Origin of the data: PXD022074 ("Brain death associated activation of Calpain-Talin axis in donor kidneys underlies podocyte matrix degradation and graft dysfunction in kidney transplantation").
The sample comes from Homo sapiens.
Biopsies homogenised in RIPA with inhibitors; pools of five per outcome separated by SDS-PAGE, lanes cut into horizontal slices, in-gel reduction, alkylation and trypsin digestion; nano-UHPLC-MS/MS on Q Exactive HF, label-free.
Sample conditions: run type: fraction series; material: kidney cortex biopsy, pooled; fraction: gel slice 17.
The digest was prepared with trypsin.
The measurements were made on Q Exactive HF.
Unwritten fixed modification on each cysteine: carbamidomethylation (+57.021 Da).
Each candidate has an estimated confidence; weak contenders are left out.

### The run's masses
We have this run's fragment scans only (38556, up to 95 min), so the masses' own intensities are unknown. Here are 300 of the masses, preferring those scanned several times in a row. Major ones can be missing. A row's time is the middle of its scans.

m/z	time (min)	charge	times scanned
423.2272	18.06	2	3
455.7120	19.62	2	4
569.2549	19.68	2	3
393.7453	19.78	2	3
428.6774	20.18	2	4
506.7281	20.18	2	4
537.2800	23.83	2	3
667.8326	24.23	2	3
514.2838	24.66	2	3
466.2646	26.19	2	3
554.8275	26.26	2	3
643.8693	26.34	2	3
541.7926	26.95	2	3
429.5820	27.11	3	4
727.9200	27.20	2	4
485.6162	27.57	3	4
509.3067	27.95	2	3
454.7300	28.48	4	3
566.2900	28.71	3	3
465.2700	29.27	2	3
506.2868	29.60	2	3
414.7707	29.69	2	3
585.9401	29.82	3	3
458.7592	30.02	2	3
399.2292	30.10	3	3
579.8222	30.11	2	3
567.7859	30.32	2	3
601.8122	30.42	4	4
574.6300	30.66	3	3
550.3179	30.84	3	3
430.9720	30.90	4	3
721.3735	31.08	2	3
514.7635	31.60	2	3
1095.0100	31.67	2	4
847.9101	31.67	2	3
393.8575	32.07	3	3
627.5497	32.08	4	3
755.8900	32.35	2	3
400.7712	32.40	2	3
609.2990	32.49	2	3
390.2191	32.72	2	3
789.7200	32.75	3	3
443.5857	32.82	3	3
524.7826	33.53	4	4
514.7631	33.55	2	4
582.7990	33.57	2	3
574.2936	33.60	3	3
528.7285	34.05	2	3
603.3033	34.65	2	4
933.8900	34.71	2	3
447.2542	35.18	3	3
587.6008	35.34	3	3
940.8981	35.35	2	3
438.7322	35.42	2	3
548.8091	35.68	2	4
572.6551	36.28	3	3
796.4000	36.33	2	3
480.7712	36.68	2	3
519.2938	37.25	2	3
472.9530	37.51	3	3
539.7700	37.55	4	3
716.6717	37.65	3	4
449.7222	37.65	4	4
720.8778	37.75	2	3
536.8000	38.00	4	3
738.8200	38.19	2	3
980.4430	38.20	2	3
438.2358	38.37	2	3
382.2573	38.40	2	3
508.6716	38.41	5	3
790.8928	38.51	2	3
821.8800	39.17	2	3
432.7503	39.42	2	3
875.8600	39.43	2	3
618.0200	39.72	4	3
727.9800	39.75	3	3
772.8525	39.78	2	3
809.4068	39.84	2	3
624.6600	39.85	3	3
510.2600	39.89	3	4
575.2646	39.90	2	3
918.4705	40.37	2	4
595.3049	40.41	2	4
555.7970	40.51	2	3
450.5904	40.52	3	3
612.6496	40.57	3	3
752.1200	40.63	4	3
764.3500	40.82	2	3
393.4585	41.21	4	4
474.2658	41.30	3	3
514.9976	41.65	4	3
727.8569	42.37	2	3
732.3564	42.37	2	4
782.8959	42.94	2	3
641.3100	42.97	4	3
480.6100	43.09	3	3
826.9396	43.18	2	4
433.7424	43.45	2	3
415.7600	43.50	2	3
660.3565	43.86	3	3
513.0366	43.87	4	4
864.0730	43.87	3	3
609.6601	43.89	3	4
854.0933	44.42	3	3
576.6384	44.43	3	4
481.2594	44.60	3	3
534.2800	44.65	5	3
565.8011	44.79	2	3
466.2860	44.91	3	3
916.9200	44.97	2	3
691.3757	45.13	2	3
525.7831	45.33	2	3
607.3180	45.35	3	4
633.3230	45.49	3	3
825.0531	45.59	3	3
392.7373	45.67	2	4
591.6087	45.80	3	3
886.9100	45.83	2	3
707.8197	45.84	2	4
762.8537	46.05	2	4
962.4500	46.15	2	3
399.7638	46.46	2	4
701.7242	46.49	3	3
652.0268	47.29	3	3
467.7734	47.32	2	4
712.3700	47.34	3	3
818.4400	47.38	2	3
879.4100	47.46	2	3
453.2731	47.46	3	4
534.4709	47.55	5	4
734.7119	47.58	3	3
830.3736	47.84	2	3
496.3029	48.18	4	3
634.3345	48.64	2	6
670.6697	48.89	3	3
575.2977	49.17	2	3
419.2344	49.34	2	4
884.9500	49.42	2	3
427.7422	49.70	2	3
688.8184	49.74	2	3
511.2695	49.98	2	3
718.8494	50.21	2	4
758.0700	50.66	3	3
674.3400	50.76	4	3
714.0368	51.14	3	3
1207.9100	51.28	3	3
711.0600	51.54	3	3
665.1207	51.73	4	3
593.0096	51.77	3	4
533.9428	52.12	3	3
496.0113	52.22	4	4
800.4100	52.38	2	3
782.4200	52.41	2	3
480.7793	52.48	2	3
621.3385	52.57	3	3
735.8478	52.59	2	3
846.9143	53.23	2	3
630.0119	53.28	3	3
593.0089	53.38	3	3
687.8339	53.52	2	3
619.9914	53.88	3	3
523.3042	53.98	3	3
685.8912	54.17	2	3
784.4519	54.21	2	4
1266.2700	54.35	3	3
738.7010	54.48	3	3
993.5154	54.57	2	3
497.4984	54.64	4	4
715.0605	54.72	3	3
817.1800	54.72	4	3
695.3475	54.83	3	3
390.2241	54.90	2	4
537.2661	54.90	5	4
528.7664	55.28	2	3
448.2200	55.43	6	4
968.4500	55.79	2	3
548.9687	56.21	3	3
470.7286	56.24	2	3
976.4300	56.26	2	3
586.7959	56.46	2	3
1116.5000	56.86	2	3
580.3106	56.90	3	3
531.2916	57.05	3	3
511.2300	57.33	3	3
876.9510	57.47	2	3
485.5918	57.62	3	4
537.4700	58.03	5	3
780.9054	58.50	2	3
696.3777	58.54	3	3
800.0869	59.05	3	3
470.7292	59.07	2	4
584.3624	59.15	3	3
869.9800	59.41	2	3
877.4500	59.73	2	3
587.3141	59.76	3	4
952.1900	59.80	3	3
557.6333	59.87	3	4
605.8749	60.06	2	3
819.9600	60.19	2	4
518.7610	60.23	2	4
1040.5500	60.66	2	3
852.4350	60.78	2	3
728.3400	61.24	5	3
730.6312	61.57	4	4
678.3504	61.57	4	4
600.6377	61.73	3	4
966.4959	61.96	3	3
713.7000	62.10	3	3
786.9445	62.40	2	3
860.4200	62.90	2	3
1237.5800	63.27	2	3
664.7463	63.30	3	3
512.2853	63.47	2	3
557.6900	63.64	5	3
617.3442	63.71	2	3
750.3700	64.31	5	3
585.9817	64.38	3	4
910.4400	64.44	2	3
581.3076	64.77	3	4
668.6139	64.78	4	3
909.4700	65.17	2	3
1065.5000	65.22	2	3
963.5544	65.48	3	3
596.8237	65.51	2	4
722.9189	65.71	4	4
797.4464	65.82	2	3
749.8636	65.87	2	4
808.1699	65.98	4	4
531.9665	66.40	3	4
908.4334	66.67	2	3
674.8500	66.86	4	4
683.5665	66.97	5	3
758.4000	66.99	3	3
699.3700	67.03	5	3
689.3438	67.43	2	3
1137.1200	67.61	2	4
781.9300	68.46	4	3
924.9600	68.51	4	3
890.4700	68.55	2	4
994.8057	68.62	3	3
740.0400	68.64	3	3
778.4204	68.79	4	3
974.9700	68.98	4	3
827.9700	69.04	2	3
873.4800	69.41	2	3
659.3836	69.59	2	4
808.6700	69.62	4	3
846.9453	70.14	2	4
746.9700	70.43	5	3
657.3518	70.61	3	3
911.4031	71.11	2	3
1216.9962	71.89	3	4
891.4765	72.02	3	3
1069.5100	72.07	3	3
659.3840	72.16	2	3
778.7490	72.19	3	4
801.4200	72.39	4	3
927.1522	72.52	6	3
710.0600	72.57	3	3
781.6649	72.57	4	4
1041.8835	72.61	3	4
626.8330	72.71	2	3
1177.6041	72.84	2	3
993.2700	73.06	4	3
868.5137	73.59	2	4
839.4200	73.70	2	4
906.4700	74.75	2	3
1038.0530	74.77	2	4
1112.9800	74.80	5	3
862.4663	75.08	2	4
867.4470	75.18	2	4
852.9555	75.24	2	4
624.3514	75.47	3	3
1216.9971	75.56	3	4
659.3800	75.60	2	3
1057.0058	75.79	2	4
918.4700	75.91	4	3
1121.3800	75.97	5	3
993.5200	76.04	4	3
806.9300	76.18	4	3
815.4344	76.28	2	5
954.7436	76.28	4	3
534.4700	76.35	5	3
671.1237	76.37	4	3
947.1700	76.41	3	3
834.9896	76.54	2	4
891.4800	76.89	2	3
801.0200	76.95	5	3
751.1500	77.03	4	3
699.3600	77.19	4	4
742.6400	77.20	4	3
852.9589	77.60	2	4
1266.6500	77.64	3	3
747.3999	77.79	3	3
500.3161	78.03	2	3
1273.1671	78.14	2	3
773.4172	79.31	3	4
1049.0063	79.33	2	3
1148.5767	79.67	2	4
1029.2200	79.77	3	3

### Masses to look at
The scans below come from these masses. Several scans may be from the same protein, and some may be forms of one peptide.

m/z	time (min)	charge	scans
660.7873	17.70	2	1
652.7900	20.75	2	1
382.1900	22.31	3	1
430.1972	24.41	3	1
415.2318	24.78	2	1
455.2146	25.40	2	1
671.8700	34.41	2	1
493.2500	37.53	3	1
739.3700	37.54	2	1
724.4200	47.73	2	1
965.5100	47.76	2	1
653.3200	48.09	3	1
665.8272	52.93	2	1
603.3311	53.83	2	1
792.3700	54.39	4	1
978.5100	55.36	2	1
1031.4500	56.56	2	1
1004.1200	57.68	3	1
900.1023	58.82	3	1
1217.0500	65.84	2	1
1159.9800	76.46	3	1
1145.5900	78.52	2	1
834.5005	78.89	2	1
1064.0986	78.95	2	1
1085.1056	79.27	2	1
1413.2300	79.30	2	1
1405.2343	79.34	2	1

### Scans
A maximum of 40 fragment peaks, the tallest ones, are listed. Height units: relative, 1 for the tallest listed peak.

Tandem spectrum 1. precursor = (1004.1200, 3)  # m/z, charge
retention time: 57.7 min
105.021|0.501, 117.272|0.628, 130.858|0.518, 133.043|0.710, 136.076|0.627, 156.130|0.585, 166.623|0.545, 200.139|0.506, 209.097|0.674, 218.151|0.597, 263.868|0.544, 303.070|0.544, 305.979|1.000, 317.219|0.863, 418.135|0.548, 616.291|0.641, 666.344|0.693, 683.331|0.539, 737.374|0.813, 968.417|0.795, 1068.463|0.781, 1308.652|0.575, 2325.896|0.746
Peak identities: 218.151: y2; 317.219: y3; 666.344: y6; 737.374: y7; 1308.652: y12; 1068.463: b9; 200.139: y2-H2O; 418.135: internal-CAAD; 133.043: Imm-C(cam); 136.076: Imm-Y
First choice: NAYARDEFTNTCAADSEIELAYADVAK picked at isotope +2 [20%]; or N[+0.9840]AYARDEFTNTCAADSEIELAYADVAK picked at isotope +1 [20%]; or NAYARDEFTN[+0.9840]TCAADSEIELAYADVAK picked at isotope +1 [15%]; or other [45%]
Protein: Chloride intracellular channel protein 5 (CLIC5, Q9NZA1), if the peptide is right

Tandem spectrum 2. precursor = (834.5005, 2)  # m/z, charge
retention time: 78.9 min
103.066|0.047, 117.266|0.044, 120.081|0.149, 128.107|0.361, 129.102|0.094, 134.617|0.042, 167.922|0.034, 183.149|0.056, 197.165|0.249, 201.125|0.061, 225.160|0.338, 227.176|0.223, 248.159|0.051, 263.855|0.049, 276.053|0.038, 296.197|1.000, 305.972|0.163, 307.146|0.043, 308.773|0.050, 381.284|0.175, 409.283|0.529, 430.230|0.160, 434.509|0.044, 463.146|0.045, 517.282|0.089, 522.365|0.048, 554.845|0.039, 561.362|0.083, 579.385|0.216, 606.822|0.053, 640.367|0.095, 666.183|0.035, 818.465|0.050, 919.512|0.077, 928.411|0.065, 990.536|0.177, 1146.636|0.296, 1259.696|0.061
Peak identities: 248.159: y2; 561.362: y5; 818.465: y8; 919.512: y9; 990.536: y10; 1146.636: y12; 225.160: b2; 296.197: b3; 409.283: b4; 522.365: b5; 579.385: b6; 129.102: y1-H2O; 197.165: a2; 381.284: a4; 201.125: internal-VT; 227.176: internal-LI
First choice: [+26.0157]-VVALIGVATAADTLVTK [90%]
Protein: Palmitoyl-protein thioesterase ABHD10, mitochondrial (ABHD10, Q9NUJ1)

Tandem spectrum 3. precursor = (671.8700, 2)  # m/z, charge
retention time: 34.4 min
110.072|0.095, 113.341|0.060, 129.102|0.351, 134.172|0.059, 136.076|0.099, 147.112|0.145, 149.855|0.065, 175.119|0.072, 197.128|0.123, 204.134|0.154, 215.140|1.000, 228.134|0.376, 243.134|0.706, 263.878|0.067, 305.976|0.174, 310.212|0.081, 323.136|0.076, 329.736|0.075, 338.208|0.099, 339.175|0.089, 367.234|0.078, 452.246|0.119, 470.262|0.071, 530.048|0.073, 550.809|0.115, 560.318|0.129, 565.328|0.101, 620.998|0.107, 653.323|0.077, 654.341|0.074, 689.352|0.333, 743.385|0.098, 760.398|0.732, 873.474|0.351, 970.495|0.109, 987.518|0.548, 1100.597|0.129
Peak identities: 147.112: y1; 204.134: y2; 560.318: y5; 689.352: y6; 760.398: y7; 873.474: y8; 987.518: y9; 1100.597: y10; 550.809: y10²⁺; 243.134: b2; 470.262: b4; 129.102: y1-H2O; 970.495: y9-NH3; 338.208: b3-H2O; 452.246: b4-H2O; 565.328: b5-H2O; 215.140: a2; 228.134: internal-LN
First choice: ELLNLAENNKGK [99%]
Protein: Deoxyribonuclease TATDN1 (TATDN1, Q6P1N9)

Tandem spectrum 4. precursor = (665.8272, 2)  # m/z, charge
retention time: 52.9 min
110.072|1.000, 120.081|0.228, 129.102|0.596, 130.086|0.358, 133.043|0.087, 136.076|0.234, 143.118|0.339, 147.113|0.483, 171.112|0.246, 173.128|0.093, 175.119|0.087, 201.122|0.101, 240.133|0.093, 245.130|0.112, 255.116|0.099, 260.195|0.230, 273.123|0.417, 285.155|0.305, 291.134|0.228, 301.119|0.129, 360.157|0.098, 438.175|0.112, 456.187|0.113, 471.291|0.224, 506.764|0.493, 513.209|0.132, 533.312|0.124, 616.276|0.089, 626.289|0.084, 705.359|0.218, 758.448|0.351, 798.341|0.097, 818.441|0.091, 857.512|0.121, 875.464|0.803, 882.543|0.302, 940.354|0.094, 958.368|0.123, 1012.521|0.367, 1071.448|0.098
Peak identities: 147.113: y1; 260.195: y2; 533.312: y4; 705.359: y6; 818.441: y7; 875.464: y8; 1012.521: y9; 506.764: y9²⁺; 456.187: b3; 513.209: b4; 626.289: b5; 798.341: b7; 958.368: b8; 1071.448: b9; 129.102: y1-H2O; 130.086: y1-NH3; 301.119: b2-H2O; 438.175: b3-H2O; 940.354: b8-H2O; 291.134: a2; 143.118: internal-GL-CO; 171.112: internal-GL; 110.072: Imm-H; 120.081: Imm-F; 133.043: Imm-C(cam)
First choice: [+42.0106]-EFHGLGDCIIK [55%]; or other [45%]
Protein: ADP/ATP translocase 1 (SLC25A4, P12235), if the peptide is right

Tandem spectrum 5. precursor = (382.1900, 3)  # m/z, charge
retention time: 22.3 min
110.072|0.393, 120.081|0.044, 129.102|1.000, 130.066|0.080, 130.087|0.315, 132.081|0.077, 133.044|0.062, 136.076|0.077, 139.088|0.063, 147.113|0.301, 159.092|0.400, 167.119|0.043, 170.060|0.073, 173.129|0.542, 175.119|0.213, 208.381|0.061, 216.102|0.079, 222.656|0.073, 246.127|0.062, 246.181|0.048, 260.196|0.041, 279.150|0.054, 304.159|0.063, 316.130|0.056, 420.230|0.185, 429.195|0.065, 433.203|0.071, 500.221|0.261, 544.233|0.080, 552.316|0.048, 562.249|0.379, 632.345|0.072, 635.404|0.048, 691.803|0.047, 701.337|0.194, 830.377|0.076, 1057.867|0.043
Peak identities: 147.113: y1; 260.196: y2; 420.230: y3; 279.150: y4²⁺; 701.337: y6; 830.377: y7; 129.102: y1-H2O; 130.087: y1-NH3; 500.221: y8-NH3²⁺; 110.072: Imm-H; 133.044: Imm-C(cam); 159.092: Imm-W
First choice: KWESGHCLK [99%]
Protein: Deoxyribonuclease TATDN1 (TATDN1, Q6P1N9)

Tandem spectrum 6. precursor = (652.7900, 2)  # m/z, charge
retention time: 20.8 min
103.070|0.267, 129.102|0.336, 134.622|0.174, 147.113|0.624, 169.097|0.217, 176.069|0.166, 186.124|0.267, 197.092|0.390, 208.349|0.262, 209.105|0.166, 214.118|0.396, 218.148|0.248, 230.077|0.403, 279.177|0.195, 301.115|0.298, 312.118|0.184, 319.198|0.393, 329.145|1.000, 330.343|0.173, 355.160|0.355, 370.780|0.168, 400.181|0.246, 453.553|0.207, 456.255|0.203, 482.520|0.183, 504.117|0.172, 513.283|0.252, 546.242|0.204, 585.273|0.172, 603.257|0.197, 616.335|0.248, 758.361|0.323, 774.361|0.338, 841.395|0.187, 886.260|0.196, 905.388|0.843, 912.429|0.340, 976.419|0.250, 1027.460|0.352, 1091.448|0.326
Peak identities: 147.113: y1; 218.148: y2; 319.198: y3; 456.255: y4; 513.283: y5; 774.361: y7; 905.388: y8; 976.419: y9; 1091.448: y10; 546.242: y10²⁺; 603.257: y11²⁺; 214.118: b2; 329.145: b3; 400.181: b4; 129.102: y1-H2O; 841.395: y8-CH4SO; 912.429: y9-CH4SO; 1027.460: y10-CH4SO; 197.092: b2-NH3; 312.118: b3-NH3; 186.124: a2; 230.077: internal-ND; 301.115: internal-NDA
First choice: VNDAMNM[+15.9949]GHTAK [55%]; or VNDAM[+15.9949]NMGHTAK [45%]
Protein: Ubiquinone biosynthesis protein COQ9, mitochondrial (COQ9, O75208)

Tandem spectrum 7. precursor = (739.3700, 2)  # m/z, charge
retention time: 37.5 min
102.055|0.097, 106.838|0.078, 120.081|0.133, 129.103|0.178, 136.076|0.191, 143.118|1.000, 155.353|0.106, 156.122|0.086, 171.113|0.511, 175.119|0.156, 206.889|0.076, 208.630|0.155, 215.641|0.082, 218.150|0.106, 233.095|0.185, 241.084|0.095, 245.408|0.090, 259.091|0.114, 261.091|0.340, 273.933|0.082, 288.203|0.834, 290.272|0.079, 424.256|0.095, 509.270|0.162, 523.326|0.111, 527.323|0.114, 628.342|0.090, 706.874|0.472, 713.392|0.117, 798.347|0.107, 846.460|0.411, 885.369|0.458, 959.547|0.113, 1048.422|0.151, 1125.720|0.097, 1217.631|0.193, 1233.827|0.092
Peak identities: 175.119: y1; 288.203: y2; 846.460: y7; 959.547: y8; 1217.631: y11; 261.091: b2; 628.342: y5-H2O; 233.095: a2; 102.055: Imm-E
First choice: MENGSILSDKDLR [90%]
Protein: Cytochrome P450 4A11 (CYP4A11, Q02928) (or a close relative)

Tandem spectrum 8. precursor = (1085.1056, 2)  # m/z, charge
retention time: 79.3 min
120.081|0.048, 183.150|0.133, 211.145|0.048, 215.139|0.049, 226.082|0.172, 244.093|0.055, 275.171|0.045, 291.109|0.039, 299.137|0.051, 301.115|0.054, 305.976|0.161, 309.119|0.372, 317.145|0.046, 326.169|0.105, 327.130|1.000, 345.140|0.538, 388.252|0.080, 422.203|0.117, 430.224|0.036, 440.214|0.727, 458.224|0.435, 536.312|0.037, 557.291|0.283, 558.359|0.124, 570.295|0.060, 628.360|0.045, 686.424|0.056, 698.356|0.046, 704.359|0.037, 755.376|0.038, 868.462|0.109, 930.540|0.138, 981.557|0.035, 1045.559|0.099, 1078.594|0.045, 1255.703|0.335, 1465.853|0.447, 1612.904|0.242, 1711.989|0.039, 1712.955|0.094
Peak identities: 275.171: y3; 388.252: y4; 558.359: y6; 686.424: y7; 930.540: y9; 1045.559: y10; 1255.703: y12; 628.360: y12²⁺; 1465.853: y14; 1612.904: y15; 1711.989: y16; 244.093: b2; 345.140: b3; 458.224: b4; 557.291: b5; 704.359: b6; 226.082: b2-H2O; 327.130: b3-H2O; 440.214: b4-H2O; 317.145: a3; 183.150: internal-PL-CO; 211.145: internal-PL; 215.139: internal-TI; 326.169: internal-PID; 570.295: internal-PIDML; 698.356: internal-PIDMLQ; 120.081: Imm-F
First choice: [+42.0106]-NSTIVFPLPIDMLQGIIGAK [90%]
Protein: Stomatin (STOM, P27105)

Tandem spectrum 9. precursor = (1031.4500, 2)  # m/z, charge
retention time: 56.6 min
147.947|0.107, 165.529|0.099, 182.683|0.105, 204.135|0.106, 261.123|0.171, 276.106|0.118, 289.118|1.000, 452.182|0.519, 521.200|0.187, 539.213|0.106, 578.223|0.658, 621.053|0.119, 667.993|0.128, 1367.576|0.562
Peak identities: 204.135: y2; 289.118: b2; 452.182: b3; 539.213: b4; 521.200: b4-H2O; 578.223: b5-H2O; 261.123: a2
First choice: [+26.0157]-FDYSGVGSSDGNSEESTLGK [40%]; or other [60%]
Protein: Palmitoyl-protein thioesterase ABHD10, mitochondrial (ABHD10, Q9NUJ1), if the peptide is right

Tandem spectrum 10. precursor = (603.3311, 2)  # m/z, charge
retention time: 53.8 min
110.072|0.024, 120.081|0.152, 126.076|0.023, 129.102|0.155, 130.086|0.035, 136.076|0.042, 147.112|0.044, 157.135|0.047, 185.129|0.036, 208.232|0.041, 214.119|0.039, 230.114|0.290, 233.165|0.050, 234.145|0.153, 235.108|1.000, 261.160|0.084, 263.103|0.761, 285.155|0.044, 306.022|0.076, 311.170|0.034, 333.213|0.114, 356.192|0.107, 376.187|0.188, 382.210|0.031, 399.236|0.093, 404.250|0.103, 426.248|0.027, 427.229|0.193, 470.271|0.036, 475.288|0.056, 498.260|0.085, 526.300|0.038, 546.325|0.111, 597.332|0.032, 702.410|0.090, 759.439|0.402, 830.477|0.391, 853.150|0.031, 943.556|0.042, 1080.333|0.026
Peak identities: 147.112: y1; 234.145: y2; 333.213: y3; 404.250: y4; 475.288: y5; 546.325: y6; 702.410: y8; 759.439: y9; 830.477: y10; 943.556: y11; 263.103: b2; 376.187: b3; 129.102: y1-H2O; 130.086: y1-NH3; 235.108: a2; 157.135: internal-LA-CO; 185.129: internal-LA; 214.119: internal-GGV; 233.165: internal-FL-CO; 261.160: internal-FL; 285.155: internal-AGGV; 120.081: Imm-F
First choice: DFLAGGVAAAVSK [99%]
Protein: ADP/ATP translocase 1 (SLC25A4, P12235)

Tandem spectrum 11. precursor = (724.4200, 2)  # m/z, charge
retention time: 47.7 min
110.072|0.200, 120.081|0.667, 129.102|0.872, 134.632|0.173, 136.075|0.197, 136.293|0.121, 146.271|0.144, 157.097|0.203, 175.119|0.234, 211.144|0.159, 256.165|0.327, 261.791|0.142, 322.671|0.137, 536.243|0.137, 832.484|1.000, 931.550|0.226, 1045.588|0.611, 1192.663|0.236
Peak identities: 175.119: y1; 832.484: y7; 931.550: y8; 1045.588: y9; 1192.663: y10; 157.097: b2; 256.165: b3; 129.102: a2; 120.081: Imm-F
First choice: GVVFNVTTVDLKR [99%]
Protein: Chloride intracellular channel protein 5 (CLIC5, Q9NZA1)

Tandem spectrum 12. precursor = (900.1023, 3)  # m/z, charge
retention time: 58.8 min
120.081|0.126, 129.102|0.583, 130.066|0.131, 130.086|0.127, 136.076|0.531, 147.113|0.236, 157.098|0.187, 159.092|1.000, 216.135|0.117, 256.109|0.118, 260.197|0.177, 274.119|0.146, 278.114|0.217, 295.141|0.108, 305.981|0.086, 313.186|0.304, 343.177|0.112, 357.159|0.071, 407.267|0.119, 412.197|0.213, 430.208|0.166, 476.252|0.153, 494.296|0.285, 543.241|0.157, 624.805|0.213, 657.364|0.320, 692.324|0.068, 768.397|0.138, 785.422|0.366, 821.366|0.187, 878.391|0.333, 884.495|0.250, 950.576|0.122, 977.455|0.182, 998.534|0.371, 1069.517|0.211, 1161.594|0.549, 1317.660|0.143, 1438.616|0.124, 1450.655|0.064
Peak identities: 147.113: y1; 260.197: y2; 407.267: y3; 494.296: y4; 657.364: y5; 785.422: y6; 884.495: y7; 998.534: y8; 1161.594: y9; 1317.660: y11; 1069.517: y18²⁺; 157.098: b2; 343.177: b3; 430.208: b4; 1438.616: b13; 130.086: y1-NH3; 768.397: y6-NH3; 412.197: b4-H2O; 543.241: b5-H2O; 129.102: a2; 216.135: internal-SK; 256.109: internal-WS-H2O; 274.119: internal-WS; 278.114: internal-YN; 313.186: internal-PSK; 476.252: internal-PSKY; 692.324: internal-PSKYSE; 120.081: Imm-F; 136.076: Imm-Y; 159.092: Imm-W
First choice: GVWSMPSKYSEEGVYNVQYSFIK [99%]
Protein: Palmitoyl-protein thioesterase ABHD10, mitochondrial (ABHD10, Q9NUJ1)

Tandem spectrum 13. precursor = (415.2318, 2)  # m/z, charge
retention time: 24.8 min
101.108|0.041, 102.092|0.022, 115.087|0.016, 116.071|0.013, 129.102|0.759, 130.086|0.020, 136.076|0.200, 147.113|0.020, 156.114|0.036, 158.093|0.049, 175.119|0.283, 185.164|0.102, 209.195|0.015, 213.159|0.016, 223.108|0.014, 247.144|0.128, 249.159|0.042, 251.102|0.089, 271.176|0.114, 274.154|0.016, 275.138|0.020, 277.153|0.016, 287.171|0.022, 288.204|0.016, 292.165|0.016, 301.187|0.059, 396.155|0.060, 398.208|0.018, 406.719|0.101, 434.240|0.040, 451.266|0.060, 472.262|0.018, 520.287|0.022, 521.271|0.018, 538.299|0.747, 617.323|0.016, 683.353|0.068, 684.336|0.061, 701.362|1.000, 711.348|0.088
Peak identities: no assignments
First choice: unassigned

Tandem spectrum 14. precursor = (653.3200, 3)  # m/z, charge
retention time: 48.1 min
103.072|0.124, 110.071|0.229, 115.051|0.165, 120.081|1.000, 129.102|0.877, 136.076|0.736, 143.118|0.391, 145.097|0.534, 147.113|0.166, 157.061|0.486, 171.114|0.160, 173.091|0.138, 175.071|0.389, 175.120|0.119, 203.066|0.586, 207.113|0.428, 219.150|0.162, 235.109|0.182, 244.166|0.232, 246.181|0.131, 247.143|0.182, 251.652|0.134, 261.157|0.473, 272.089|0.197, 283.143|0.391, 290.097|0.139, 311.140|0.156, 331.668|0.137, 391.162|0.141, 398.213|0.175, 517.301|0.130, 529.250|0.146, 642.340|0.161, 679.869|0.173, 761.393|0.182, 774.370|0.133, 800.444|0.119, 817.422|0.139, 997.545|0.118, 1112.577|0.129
Peak identities: 147.113: y1; 261.157: y2; 398.213: y3; 529.250: y4; 642.340: y5; 997.545: y8; 1112.577: y9; 679.869: y11²⁺; 761.393: y12²⁺; 203.066: b2; 290.097: b3; 129.102: y1-H2O; 272.089: b3-H2O; 175.071: a2; 207.113: internal-SF-CO; 219.150: internal-FV-CO; 235.109: internal-SF; 247.143: internal-FV; 283.143: internal-FY-CO; 311.140: internal-FY; 110.071: Imm-H; 120.081: Imm-F; 136.076: Imm-Y
First choice: SDSFYFVDNKLIMHNK [99%]
Protein: Protein unc-119 homolog B (UNC119B, A6NIH7)

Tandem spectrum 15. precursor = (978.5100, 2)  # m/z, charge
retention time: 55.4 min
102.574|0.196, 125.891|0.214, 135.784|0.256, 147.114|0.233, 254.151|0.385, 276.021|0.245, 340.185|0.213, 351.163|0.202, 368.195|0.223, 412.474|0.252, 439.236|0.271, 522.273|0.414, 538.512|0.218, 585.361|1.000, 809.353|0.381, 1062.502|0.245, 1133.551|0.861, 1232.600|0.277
Peak identities: 1062.502: y10; 1133.551: y11; 1232.600: y12; 254.151: b2; 368.195: b3; 439.236: b4; 351.163: b3-NH3; 522.273: b5-H2O
First choice: [+26.0157]-VQNATLAVANITNADSATR [40%]; or other [60%]
Protein: Stomatin (STOM, P27105), if the peptide is right

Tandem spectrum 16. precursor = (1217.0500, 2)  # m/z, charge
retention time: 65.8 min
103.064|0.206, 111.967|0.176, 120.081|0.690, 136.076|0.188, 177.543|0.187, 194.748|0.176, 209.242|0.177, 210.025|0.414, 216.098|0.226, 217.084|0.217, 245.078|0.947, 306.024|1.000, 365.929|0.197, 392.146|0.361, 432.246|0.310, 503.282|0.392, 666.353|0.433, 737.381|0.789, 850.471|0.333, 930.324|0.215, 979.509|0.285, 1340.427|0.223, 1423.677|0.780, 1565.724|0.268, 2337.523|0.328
Peak identities: 432.246: y4; 503.282: y5; 666.353: y6; 737.381: y7; 850.471: y8; 979.509: y9; 1423.677: y13; 245.078: b2; 392.146: b3; 217.084: a2; 216.098: internal-TN; 120.081: Imm-F; 136.076: Imm-Y
First choice: DEFTNTCAADSEIELAYADVAK [90%]
Protein: Chloride intracellular channel protein 5 (CLIC5, Q9NZA1)

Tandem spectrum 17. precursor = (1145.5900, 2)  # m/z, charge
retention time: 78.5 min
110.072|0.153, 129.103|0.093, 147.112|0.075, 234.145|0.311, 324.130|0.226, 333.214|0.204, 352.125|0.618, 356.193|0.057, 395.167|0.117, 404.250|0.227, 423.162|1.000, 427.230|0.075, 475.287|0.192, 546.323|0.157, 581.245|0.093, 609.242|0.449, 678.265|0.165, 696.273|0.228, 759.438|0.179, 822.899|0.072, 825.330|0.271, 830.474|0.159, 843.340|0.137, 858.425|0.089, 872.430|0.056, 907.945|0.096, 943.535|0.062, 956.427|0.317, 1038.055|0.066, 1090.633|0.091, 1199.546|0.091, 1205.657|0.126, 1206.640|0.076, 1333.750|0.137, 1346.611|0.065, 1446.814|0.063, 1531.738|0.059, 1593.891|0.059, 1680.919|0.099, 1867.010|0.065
Relative to scan 10, this peptide measures about 1084.52 Da heavier. Shared peaks include that scan's y1, y2, y3, y4, y5, y6, y9 and y10.
Peak identities: 147.112: y1; 234.145: y2; 333.214: y3; 404.250: y4; 475.287: y5; 546.323: y6; 759.438: y9; 830.474: y10; 1090.633: y12; 1205.657: y13; 1333.750: y14; 1446.814: y15; 1593.891: y16; 1680.919: y17; 1867.010: y18; 1038.055: y20²⁺; 1531.738: b13; 129.103: y1-H2O; 324.130: internal-DHA; 110.072: Imm-H
First choice: [+43.0058]-GDHAWSFLKDFLAGGVAAAVSK [70%]; or other [30%]
Protein: ADP/ATP translocase 1 (SLC25A4, P12235), if the peptide is right

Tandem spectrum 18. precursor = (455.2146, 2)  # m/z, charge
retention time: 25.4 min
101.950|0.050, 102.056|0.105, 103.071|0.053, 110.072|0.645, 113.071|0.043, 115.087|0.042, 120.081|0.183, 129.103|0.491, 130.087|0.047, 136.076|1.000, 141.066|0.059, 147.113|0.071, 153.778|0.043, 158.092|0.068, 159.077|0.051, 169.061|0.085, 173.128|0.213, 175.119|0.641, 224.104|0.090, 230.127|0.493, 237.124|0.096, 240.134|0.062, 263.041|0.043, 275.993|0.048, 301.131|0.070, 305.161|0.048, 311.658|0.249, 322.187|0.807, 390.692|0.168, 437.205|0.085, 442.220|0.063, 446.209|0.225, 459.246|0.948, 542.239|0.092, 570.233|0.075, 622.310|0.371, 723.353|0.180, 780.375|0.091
Peak identities: 175.119: y1; 322.187: y2; 459.246: y3; 622.310: y4; 311.658: y4²⁺; 723.353: y5; 780.375: y6; 390.692: y6²⁺; 158.092: y1-NH3; 305.161: y2-NH3; 442.220: y3-NH3; 169.061: b2-H2O; 570.233: b5-H2O; 102.056: a1; 159.077: a2; 446.209: parent-H2O²⁺; 301.131: internal-YH; 110.072: Imm-H; 120.081: Imm-F; 136.076: Imm-Y
First choice: EGTYHFR [99%]
Protein: Alanine aminotransferase 1 (GPT, P24298) (or a close relative)

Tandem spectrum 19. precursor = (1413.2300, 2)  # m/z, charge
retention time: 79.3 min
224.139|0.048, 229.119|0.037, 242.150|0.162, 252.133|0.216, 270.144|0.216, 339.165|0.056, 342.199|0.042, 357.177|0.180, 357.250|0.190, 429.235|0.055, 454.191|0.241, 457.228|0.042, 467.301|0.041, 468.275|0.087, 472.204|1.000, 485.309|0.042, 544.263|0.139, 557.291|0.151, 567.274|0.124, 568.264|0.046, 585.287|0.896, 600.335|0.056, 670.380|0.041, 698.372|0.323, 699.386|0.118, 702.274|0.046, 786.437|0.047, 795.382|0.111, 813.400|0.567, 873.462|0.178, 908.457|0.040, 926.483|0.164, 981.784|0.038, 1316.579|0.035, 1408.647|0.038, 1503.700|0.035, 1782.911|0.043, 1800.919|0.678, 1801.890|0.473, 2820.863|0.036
Peak identities: 357.250: y3; 485.309: y4; 600.335: y5; 786.437: y7; 873.462: y8; 1800.919: y16; 270.144: b2; 357.177: b3; 472.204: b4; 585.287: b5; 698.372: b6; 813.400: b7; 926.483: b8; 467.301: y4-H2O; 252.133: b2-H2O; 339.165: b3-H2O; 454.191: b4-H2O; 567.274: b5-H2O; 568.264: b5-NH3; 795.382: b7-H2O; 242.150: a2; 557.291: a5; 670.380: a6; 229.119: internal-DL; 429.235: internal-LSDL; 457.228: internal-DLID; 702.274: internal-PSLCED
First choice: [+42.0106]-NLSDLIDLVPSLCEDLLSSVDQPLK [90%]
Protein: F-actin-capping protein subunit beta (CAPZB, P47756)

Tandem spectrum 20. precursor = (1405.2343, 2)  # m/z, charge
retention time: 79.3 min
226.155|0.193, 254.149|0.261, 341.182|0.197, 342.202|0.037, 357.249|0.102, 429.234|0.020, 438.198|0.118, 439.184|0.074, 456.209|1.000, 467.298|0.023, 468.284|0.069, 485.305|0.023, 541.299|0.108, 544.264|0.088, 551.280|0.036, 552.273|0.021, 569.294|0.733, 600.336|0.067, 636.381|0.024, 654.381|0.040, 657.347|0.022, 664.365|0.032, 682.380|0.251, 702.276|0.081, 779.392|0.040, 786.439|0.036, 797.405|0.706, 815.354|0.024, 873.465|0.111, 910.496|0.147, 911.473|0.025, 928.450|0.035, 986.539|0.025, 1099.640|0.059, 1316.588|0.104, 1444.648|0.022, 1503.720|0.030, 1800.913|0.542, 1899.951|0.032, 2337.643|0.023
Relative to scan 19, this peptide measures about 15.99 Da lighter. Shared peaks include scan 19's y3, y4, y5, y7, y8 and y16. Shifted by that mass: scan 19's b2 to 254.149, b3 to 341.182, b4 to 456.209, b5 to 569.294, b6 to 682.380.
Peak identities: 357.249: y3; 485.305: y4; 600.336: y5; 786.439: y7; 873.465: y8; 986.539: y9; 1099.640: y10; 1503.720: y13; 1800.913: y16; 1899.951: y17; 254.149: b2; 341.182: b3; 456.209: b4; 569.294: b5; 682.380: b6; 797.405: b7; 910.496: b8; 467.298: y4-H2O; 468.284: y4-NH3; 438.198: b4-H2O; 439.184: b4-NH3; 551.280: b5-H2O; 552.273: b5-NH3; 664.365: b6-H2O; 779.392: b7-H2O; 226.155: a2; 541.299: a5; 654.381: a6; 342.202: internal-DLI; 429.234: internal-LSDL; 702.276: internal-PSLCED
First choice: [+26.0157]-NLSDLIDLVPSLCEDLLSSVDQPLK [90%]
Protein: F-actin-capping protein subunit beta (CAPZB, P47756)

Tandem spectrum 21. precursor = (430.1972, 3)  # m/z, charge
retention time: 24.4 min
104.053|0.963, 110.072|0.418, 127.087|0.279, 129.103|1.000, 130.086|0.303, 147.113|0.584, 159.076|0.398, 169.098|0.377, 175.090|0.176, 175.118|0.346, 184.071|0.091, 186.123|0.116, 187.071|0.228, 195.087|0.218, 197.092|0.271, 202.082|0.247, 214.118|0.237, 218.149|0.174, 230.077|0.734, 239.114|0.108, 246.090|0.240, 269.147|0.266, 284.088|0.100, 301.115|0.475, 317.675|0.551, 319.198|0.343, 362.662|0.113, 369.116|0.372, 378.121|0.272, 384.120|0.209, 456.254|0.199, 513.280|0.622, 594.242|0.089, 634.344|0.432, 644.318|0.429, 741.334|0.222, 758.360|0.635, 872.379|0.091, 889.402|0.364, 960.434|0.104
Peak identities: 147.113: y1; 218.149: y2; 319.198: y3; 456.254: y4; 513.280: y5; 644.318: y6; 758.360: y7; 889.402: y8; 960.434: y9; 214.118: b2; 129.103: y1-H2O; 130.086: y1-NH3; 741.334: y7-NH3; 872.379: y8-NH3; 197.092: b2-NH3; 186.123: a2; 159.076: internal-DA-CO; 187.071: internal-DA; 195.087: internal-GH; 202.082: internal-ND-CO; 230.077: internal-ND; 239.114: internal-HT; 246.090: internal-MN; 301.115: internal-NDA; 104.053: Imm-M; 110.072: Imm-H
First choice: VNDAMNMGHTAK [99%]
Protein: Ubiquinone biosynthesis protein COQ9, mitochondrial (COQ9, O75208)

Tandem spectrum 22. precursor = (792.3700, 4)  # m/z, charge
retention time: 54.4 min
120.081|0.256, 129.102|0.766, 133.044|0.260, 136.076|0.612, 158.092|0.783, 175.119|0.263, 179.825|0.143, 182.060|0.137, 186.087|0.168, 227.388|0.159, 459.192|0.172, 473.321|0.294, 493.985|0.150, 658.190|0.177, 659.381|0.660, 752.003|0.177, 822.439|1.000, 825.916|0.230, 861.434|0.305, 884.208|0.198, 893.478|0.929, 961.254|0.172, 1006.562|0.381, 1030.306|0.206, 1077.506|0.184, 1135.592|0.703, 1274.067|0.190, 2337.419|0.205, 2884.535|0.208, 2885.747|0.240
Peak identities: 175.119: y1; 473.321: y4; 659.381: y6; 822.439: y7; 893.478: y8; 1006.562: y9; 1135.592: y10; 825.916: y15²⁺; 861.434: y16²⁺; 186.087: b2; 158.092: a2; 120.081: Imm-F; 133.044: Imm-C(cam); 136.076: Imm-Y
First choice: NAYARDEFTNTCAADSEIELAYADVAKR picked at isotope +2 [60%]; or NAYARDEFTN[+0.9840]TCAADSEIELAYADVAKR picked at isotope +1 [25%]
Protein: Chloride intracellular channel protein 5 (CLIC5, Q9NZA1)

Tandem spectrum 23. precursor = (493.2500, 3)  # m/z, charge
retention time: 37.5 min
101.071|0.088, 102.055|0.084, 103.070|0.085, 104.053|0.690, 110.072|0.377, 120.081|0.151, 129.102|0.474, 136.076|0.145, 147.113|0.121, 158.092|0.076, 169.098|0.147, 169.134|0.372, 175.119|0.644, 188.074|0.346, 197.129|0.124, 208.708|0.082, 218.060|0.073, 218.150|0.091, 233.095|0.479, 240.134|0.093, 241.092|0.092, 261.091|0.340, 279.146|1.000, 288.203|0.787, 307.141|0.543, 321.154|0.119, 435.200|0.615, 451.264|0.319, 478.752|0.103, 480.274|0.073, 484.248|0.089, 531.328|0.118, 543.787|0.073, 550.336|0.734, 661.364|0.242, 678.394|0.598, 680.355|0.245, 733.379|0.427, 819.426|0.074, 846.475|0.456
The same neutral mass as scan 7, in a different charge state and at about the same time. Shared peaks include scan 7's b2, y1, y2 and y7.
Peak identities: 175.119: y1; 288.203: y2; 531.328: y4; 733.379: y6; 846.475: y7; 480.274: y8²⁺; 261.091: b2; 158.092: y1-NH3; 543.787: y10-NH3²⁺; 233.095: a2; 102.055: Imm-E; 104.053: Imm-M
First choice: MENGSILSDKDLR [99%]
Protein: Cytochrome P450 4A11 (CYP4A11, Q02928) (or a close relative)

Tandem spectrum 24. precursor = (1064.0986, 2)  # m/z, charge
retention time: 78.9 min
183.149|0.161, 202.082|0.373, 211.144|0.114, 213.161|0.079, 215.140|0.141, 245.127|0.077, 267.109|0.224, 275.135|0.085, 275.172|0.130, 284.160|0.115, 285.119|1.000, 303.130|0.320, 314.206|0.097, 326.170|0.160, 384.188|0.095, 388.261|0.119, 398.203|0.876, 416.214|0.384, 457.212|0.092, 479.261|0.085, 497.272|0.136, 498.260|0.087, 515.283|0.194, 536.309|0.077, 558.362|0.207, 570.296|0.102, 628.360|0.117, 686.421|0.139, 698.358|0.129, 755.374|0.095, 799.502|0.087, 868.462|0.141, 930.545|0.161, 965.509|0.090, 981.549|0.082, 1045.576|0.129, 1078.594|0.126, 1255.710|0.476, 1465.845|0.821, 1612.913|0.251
Relative to scan 8, this peptide measures about 42.01 Da lighter. The peaks in common include that scan's y6, y7, y9, y10, y12, y12²⁺, y14 and y15. Moved by the same mass: that scan's b2 to 202.082, b3 to 303.130, b4 to 416.214, b5 to 515.283.
Peak identities: 275.172: y3; 558.362: y6; 686.421: y7; 799.502: y8; 930.545: y9; 1045.576: y10; 1255.710: y12; 628.360: y12²⁺; 1465.845: y14; 1612.913: y15; 202.082: b2; 303.130: b3; 416.214: b4; 515.283: b5; 285.119: b3-H2O; 398.203: b4-H2O; 497.272: b5-H2O; 498.260: b5-NH3; 275.135: a3; 183.149: internal-PL-CO; 211.144: internal-PL; 213.161: internal-IV; 215.140: internal-TI; 245.127: internal-FP; 314.206: internal-TIV; 326.170: internal-PID; 457.212: internal-PIDM; 536.309: internal-PLPID; 570.296: internal-PIDML; 698.358: internal-PIDMLQ
First choice: NSTIVFPLPIDMLQGIIGAK [99%]
Protein: Stomatin (STOM, P27105)

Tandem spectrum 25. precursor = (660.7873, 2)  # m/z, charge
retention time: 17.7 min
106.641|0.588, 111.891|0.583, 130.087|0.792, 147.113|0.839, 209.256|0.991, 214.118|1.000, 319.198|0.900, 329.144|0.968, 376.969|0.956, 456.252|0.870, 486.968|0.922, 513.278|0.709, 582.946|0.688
Relative to scan 21, the neutral mass is about 31.99 Da heavier. Shared peaks include that scan's b2, y1, y3, y4 and y5.
Peak identities: 147.113: y1; 319.198: y3; 456.252: y4; 513.278: y5; 214.118: b2; 329.144: b3; 130.087: y1-NH3
First choice: VNDAM[+15.9949]NM[+15.9949]GHTAK [99%]
Protein: Ubiquinone biosynthesis protein COQ9, mitochondrial (COQ9, O75208)

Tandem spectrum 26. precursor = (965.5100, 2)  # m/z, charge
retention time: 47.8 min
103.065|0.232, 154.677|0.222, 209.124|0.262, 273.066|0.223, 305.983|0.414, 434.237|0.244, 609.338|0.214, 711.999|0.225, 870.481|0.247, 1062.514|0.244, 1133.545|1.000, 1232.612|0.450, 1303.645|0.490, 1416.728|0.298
Peak identities: 434.237: y4; 1062.514: y10; 1133.545: y11; 1232.612: y12; 1303.645: y13; 1416.728: y14; 609.338: b6-H2O
First choice: VQNATLAVANITNADSATR [90%]
Protein: Stomatin (STOM, P27105)

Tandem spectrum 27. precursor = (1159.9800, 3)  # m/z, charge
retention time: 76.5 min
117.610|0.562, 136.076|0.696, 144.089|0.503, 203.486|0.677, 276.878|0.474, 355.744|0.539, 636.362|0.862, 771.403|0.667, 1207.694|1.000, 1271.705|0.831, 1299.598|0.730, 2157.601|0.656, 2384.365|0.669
Peak identities: 1271.705: y12; 636.362: y12²⁺; 136.076: Imm-Y
First choice: YLQTLTTIAAEKNSTIVFPLPIDM[+15.9949]LQGIIGAK picked at isotope +2 [50%]; or YLQTLTTIAAEKN[+0.9840]STIVFPLPIDM[+15.9949]LQGIIGAK picked at isotope +1 [5%]; or other [45%]
Protein: Stomatin (STOM, P27105), if the peptide is right

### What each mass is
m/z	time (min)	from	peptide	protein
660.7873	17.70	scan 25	VNDAM[+15.9949]NM[+15.9949]GHTAK	COQ9
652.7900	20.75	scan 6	VNDAMNM[+15.9949]GHTAK (site uncertain)	COQ9
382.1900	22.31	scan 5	KWESGHCLK	TATDN1
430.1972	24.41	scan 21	VNDAMNMGHTAK	COQ9
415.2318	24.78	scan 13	unknown	-
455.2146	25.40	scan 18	EGTYHFR	GPT (or a close relative)
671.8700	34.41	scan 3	ELLNLAENNKGK	TATDN1
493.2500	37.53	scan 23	MENGSILSDKDLR	CYP4A11 (or a close relative)
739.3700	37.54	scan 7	MENGSILSDKDLR	CYP4A11 (or a close relative)
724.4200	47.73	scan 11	GVVFNVTTVDLKR	CLIC5
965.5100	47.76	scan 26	VQNATLAVANITNADSATR	STOM
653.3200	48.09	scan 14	SDSFYFVDNKLIMHNK	UNC119B
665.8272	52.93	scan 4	[+42.0106]-EFHGLGDCIIK (uncertain)	SLC25A4, if the peptide is right
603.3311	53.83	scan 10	DFLAGGVAAAVSK	SLC25A4
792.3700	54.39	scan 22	NAYARDEFTNTCAADSEIELAYADVAKR picked at isotope +2 (uncertain)	CLIC5
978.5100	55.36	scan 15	[+26.0157]-VQNATLAVANITNADSATR (only a guess)	STOM, if the peptide is right
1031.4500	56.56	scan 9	[+26.0157]-FDYSGVGSSDGNSEESTLGK (only a guess)	ABHD10, if the peptide is right
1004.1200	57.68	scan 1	NAYARDEFTNTCAADSEIELAYADVAK picked at isotope +2 (only a guess)	CLIC5, if the peptide is right
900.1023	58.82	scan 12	GVWSMPSKYSEEGVYNVQYSFIK	ABHD10
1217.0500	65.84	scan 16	DEFTNTCAADSEIELAYADVAK	CLIC5
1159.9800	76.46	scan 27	YLQTLTTIAAEKNSTIVFPLPIDM[+15.9949]LQGIIGAK picked at isotope +2 (uncertain)	STOM, if the peptide is right
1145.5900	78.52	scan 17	[+43.0058]-GDHAWSFLKDFLAGGVAAAVSK (uncertain)	SLC25A4, if the peptide is right
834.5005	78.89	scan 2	[+26.0157]-VVALIGVATAADTLVTK	ABHD10
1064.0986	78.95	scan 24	NSTIVFPLPIDMLQGIIGAK	STOM
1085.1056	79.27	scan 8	[+42.0106]-NSTIVFPLPIDMLQGIIGAK	STOM
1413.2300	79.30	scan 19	[+42.0106]-NLSDLIDLVPSLCEDLLSSVDQPLK	CAPZB
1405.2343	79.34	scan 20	[+26.0157]-NLSDLIDLVPSLCEDLLSSVDQPLK	CAPZB

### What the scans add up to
- Scans 2 and 12: 2 peptides of Palmitoyl-protein thioesterase ABHD10, mitochondrial (ABHD10, Q9NUJ1). These scans cover residues 169-185 and 201-223 of its 306 residues. Scan 9 may belong here too.
- Scans 3 and 5: 2 peptides of Deoxyribonuclease TATDN1 (TATDN1, Q6P1N9). These scans cover residues 95-106 and 247-255 of its 297 residues.
- Scans 8, 24 and 26: 2 peptides of Stomatin (STOM, P27105). These scans cover residues 126-144 and 264-283 of its 288 residues. Scans 15 and 27 may belong here too.
- Scans 11, 16 and 22: 3 peptides of Chloride intracellular channel protein 5 (CLIC5, Q9NZA1). These scans cover residues 205-217 and 379-406 of its 410 residues. Scan 1 may belong here too.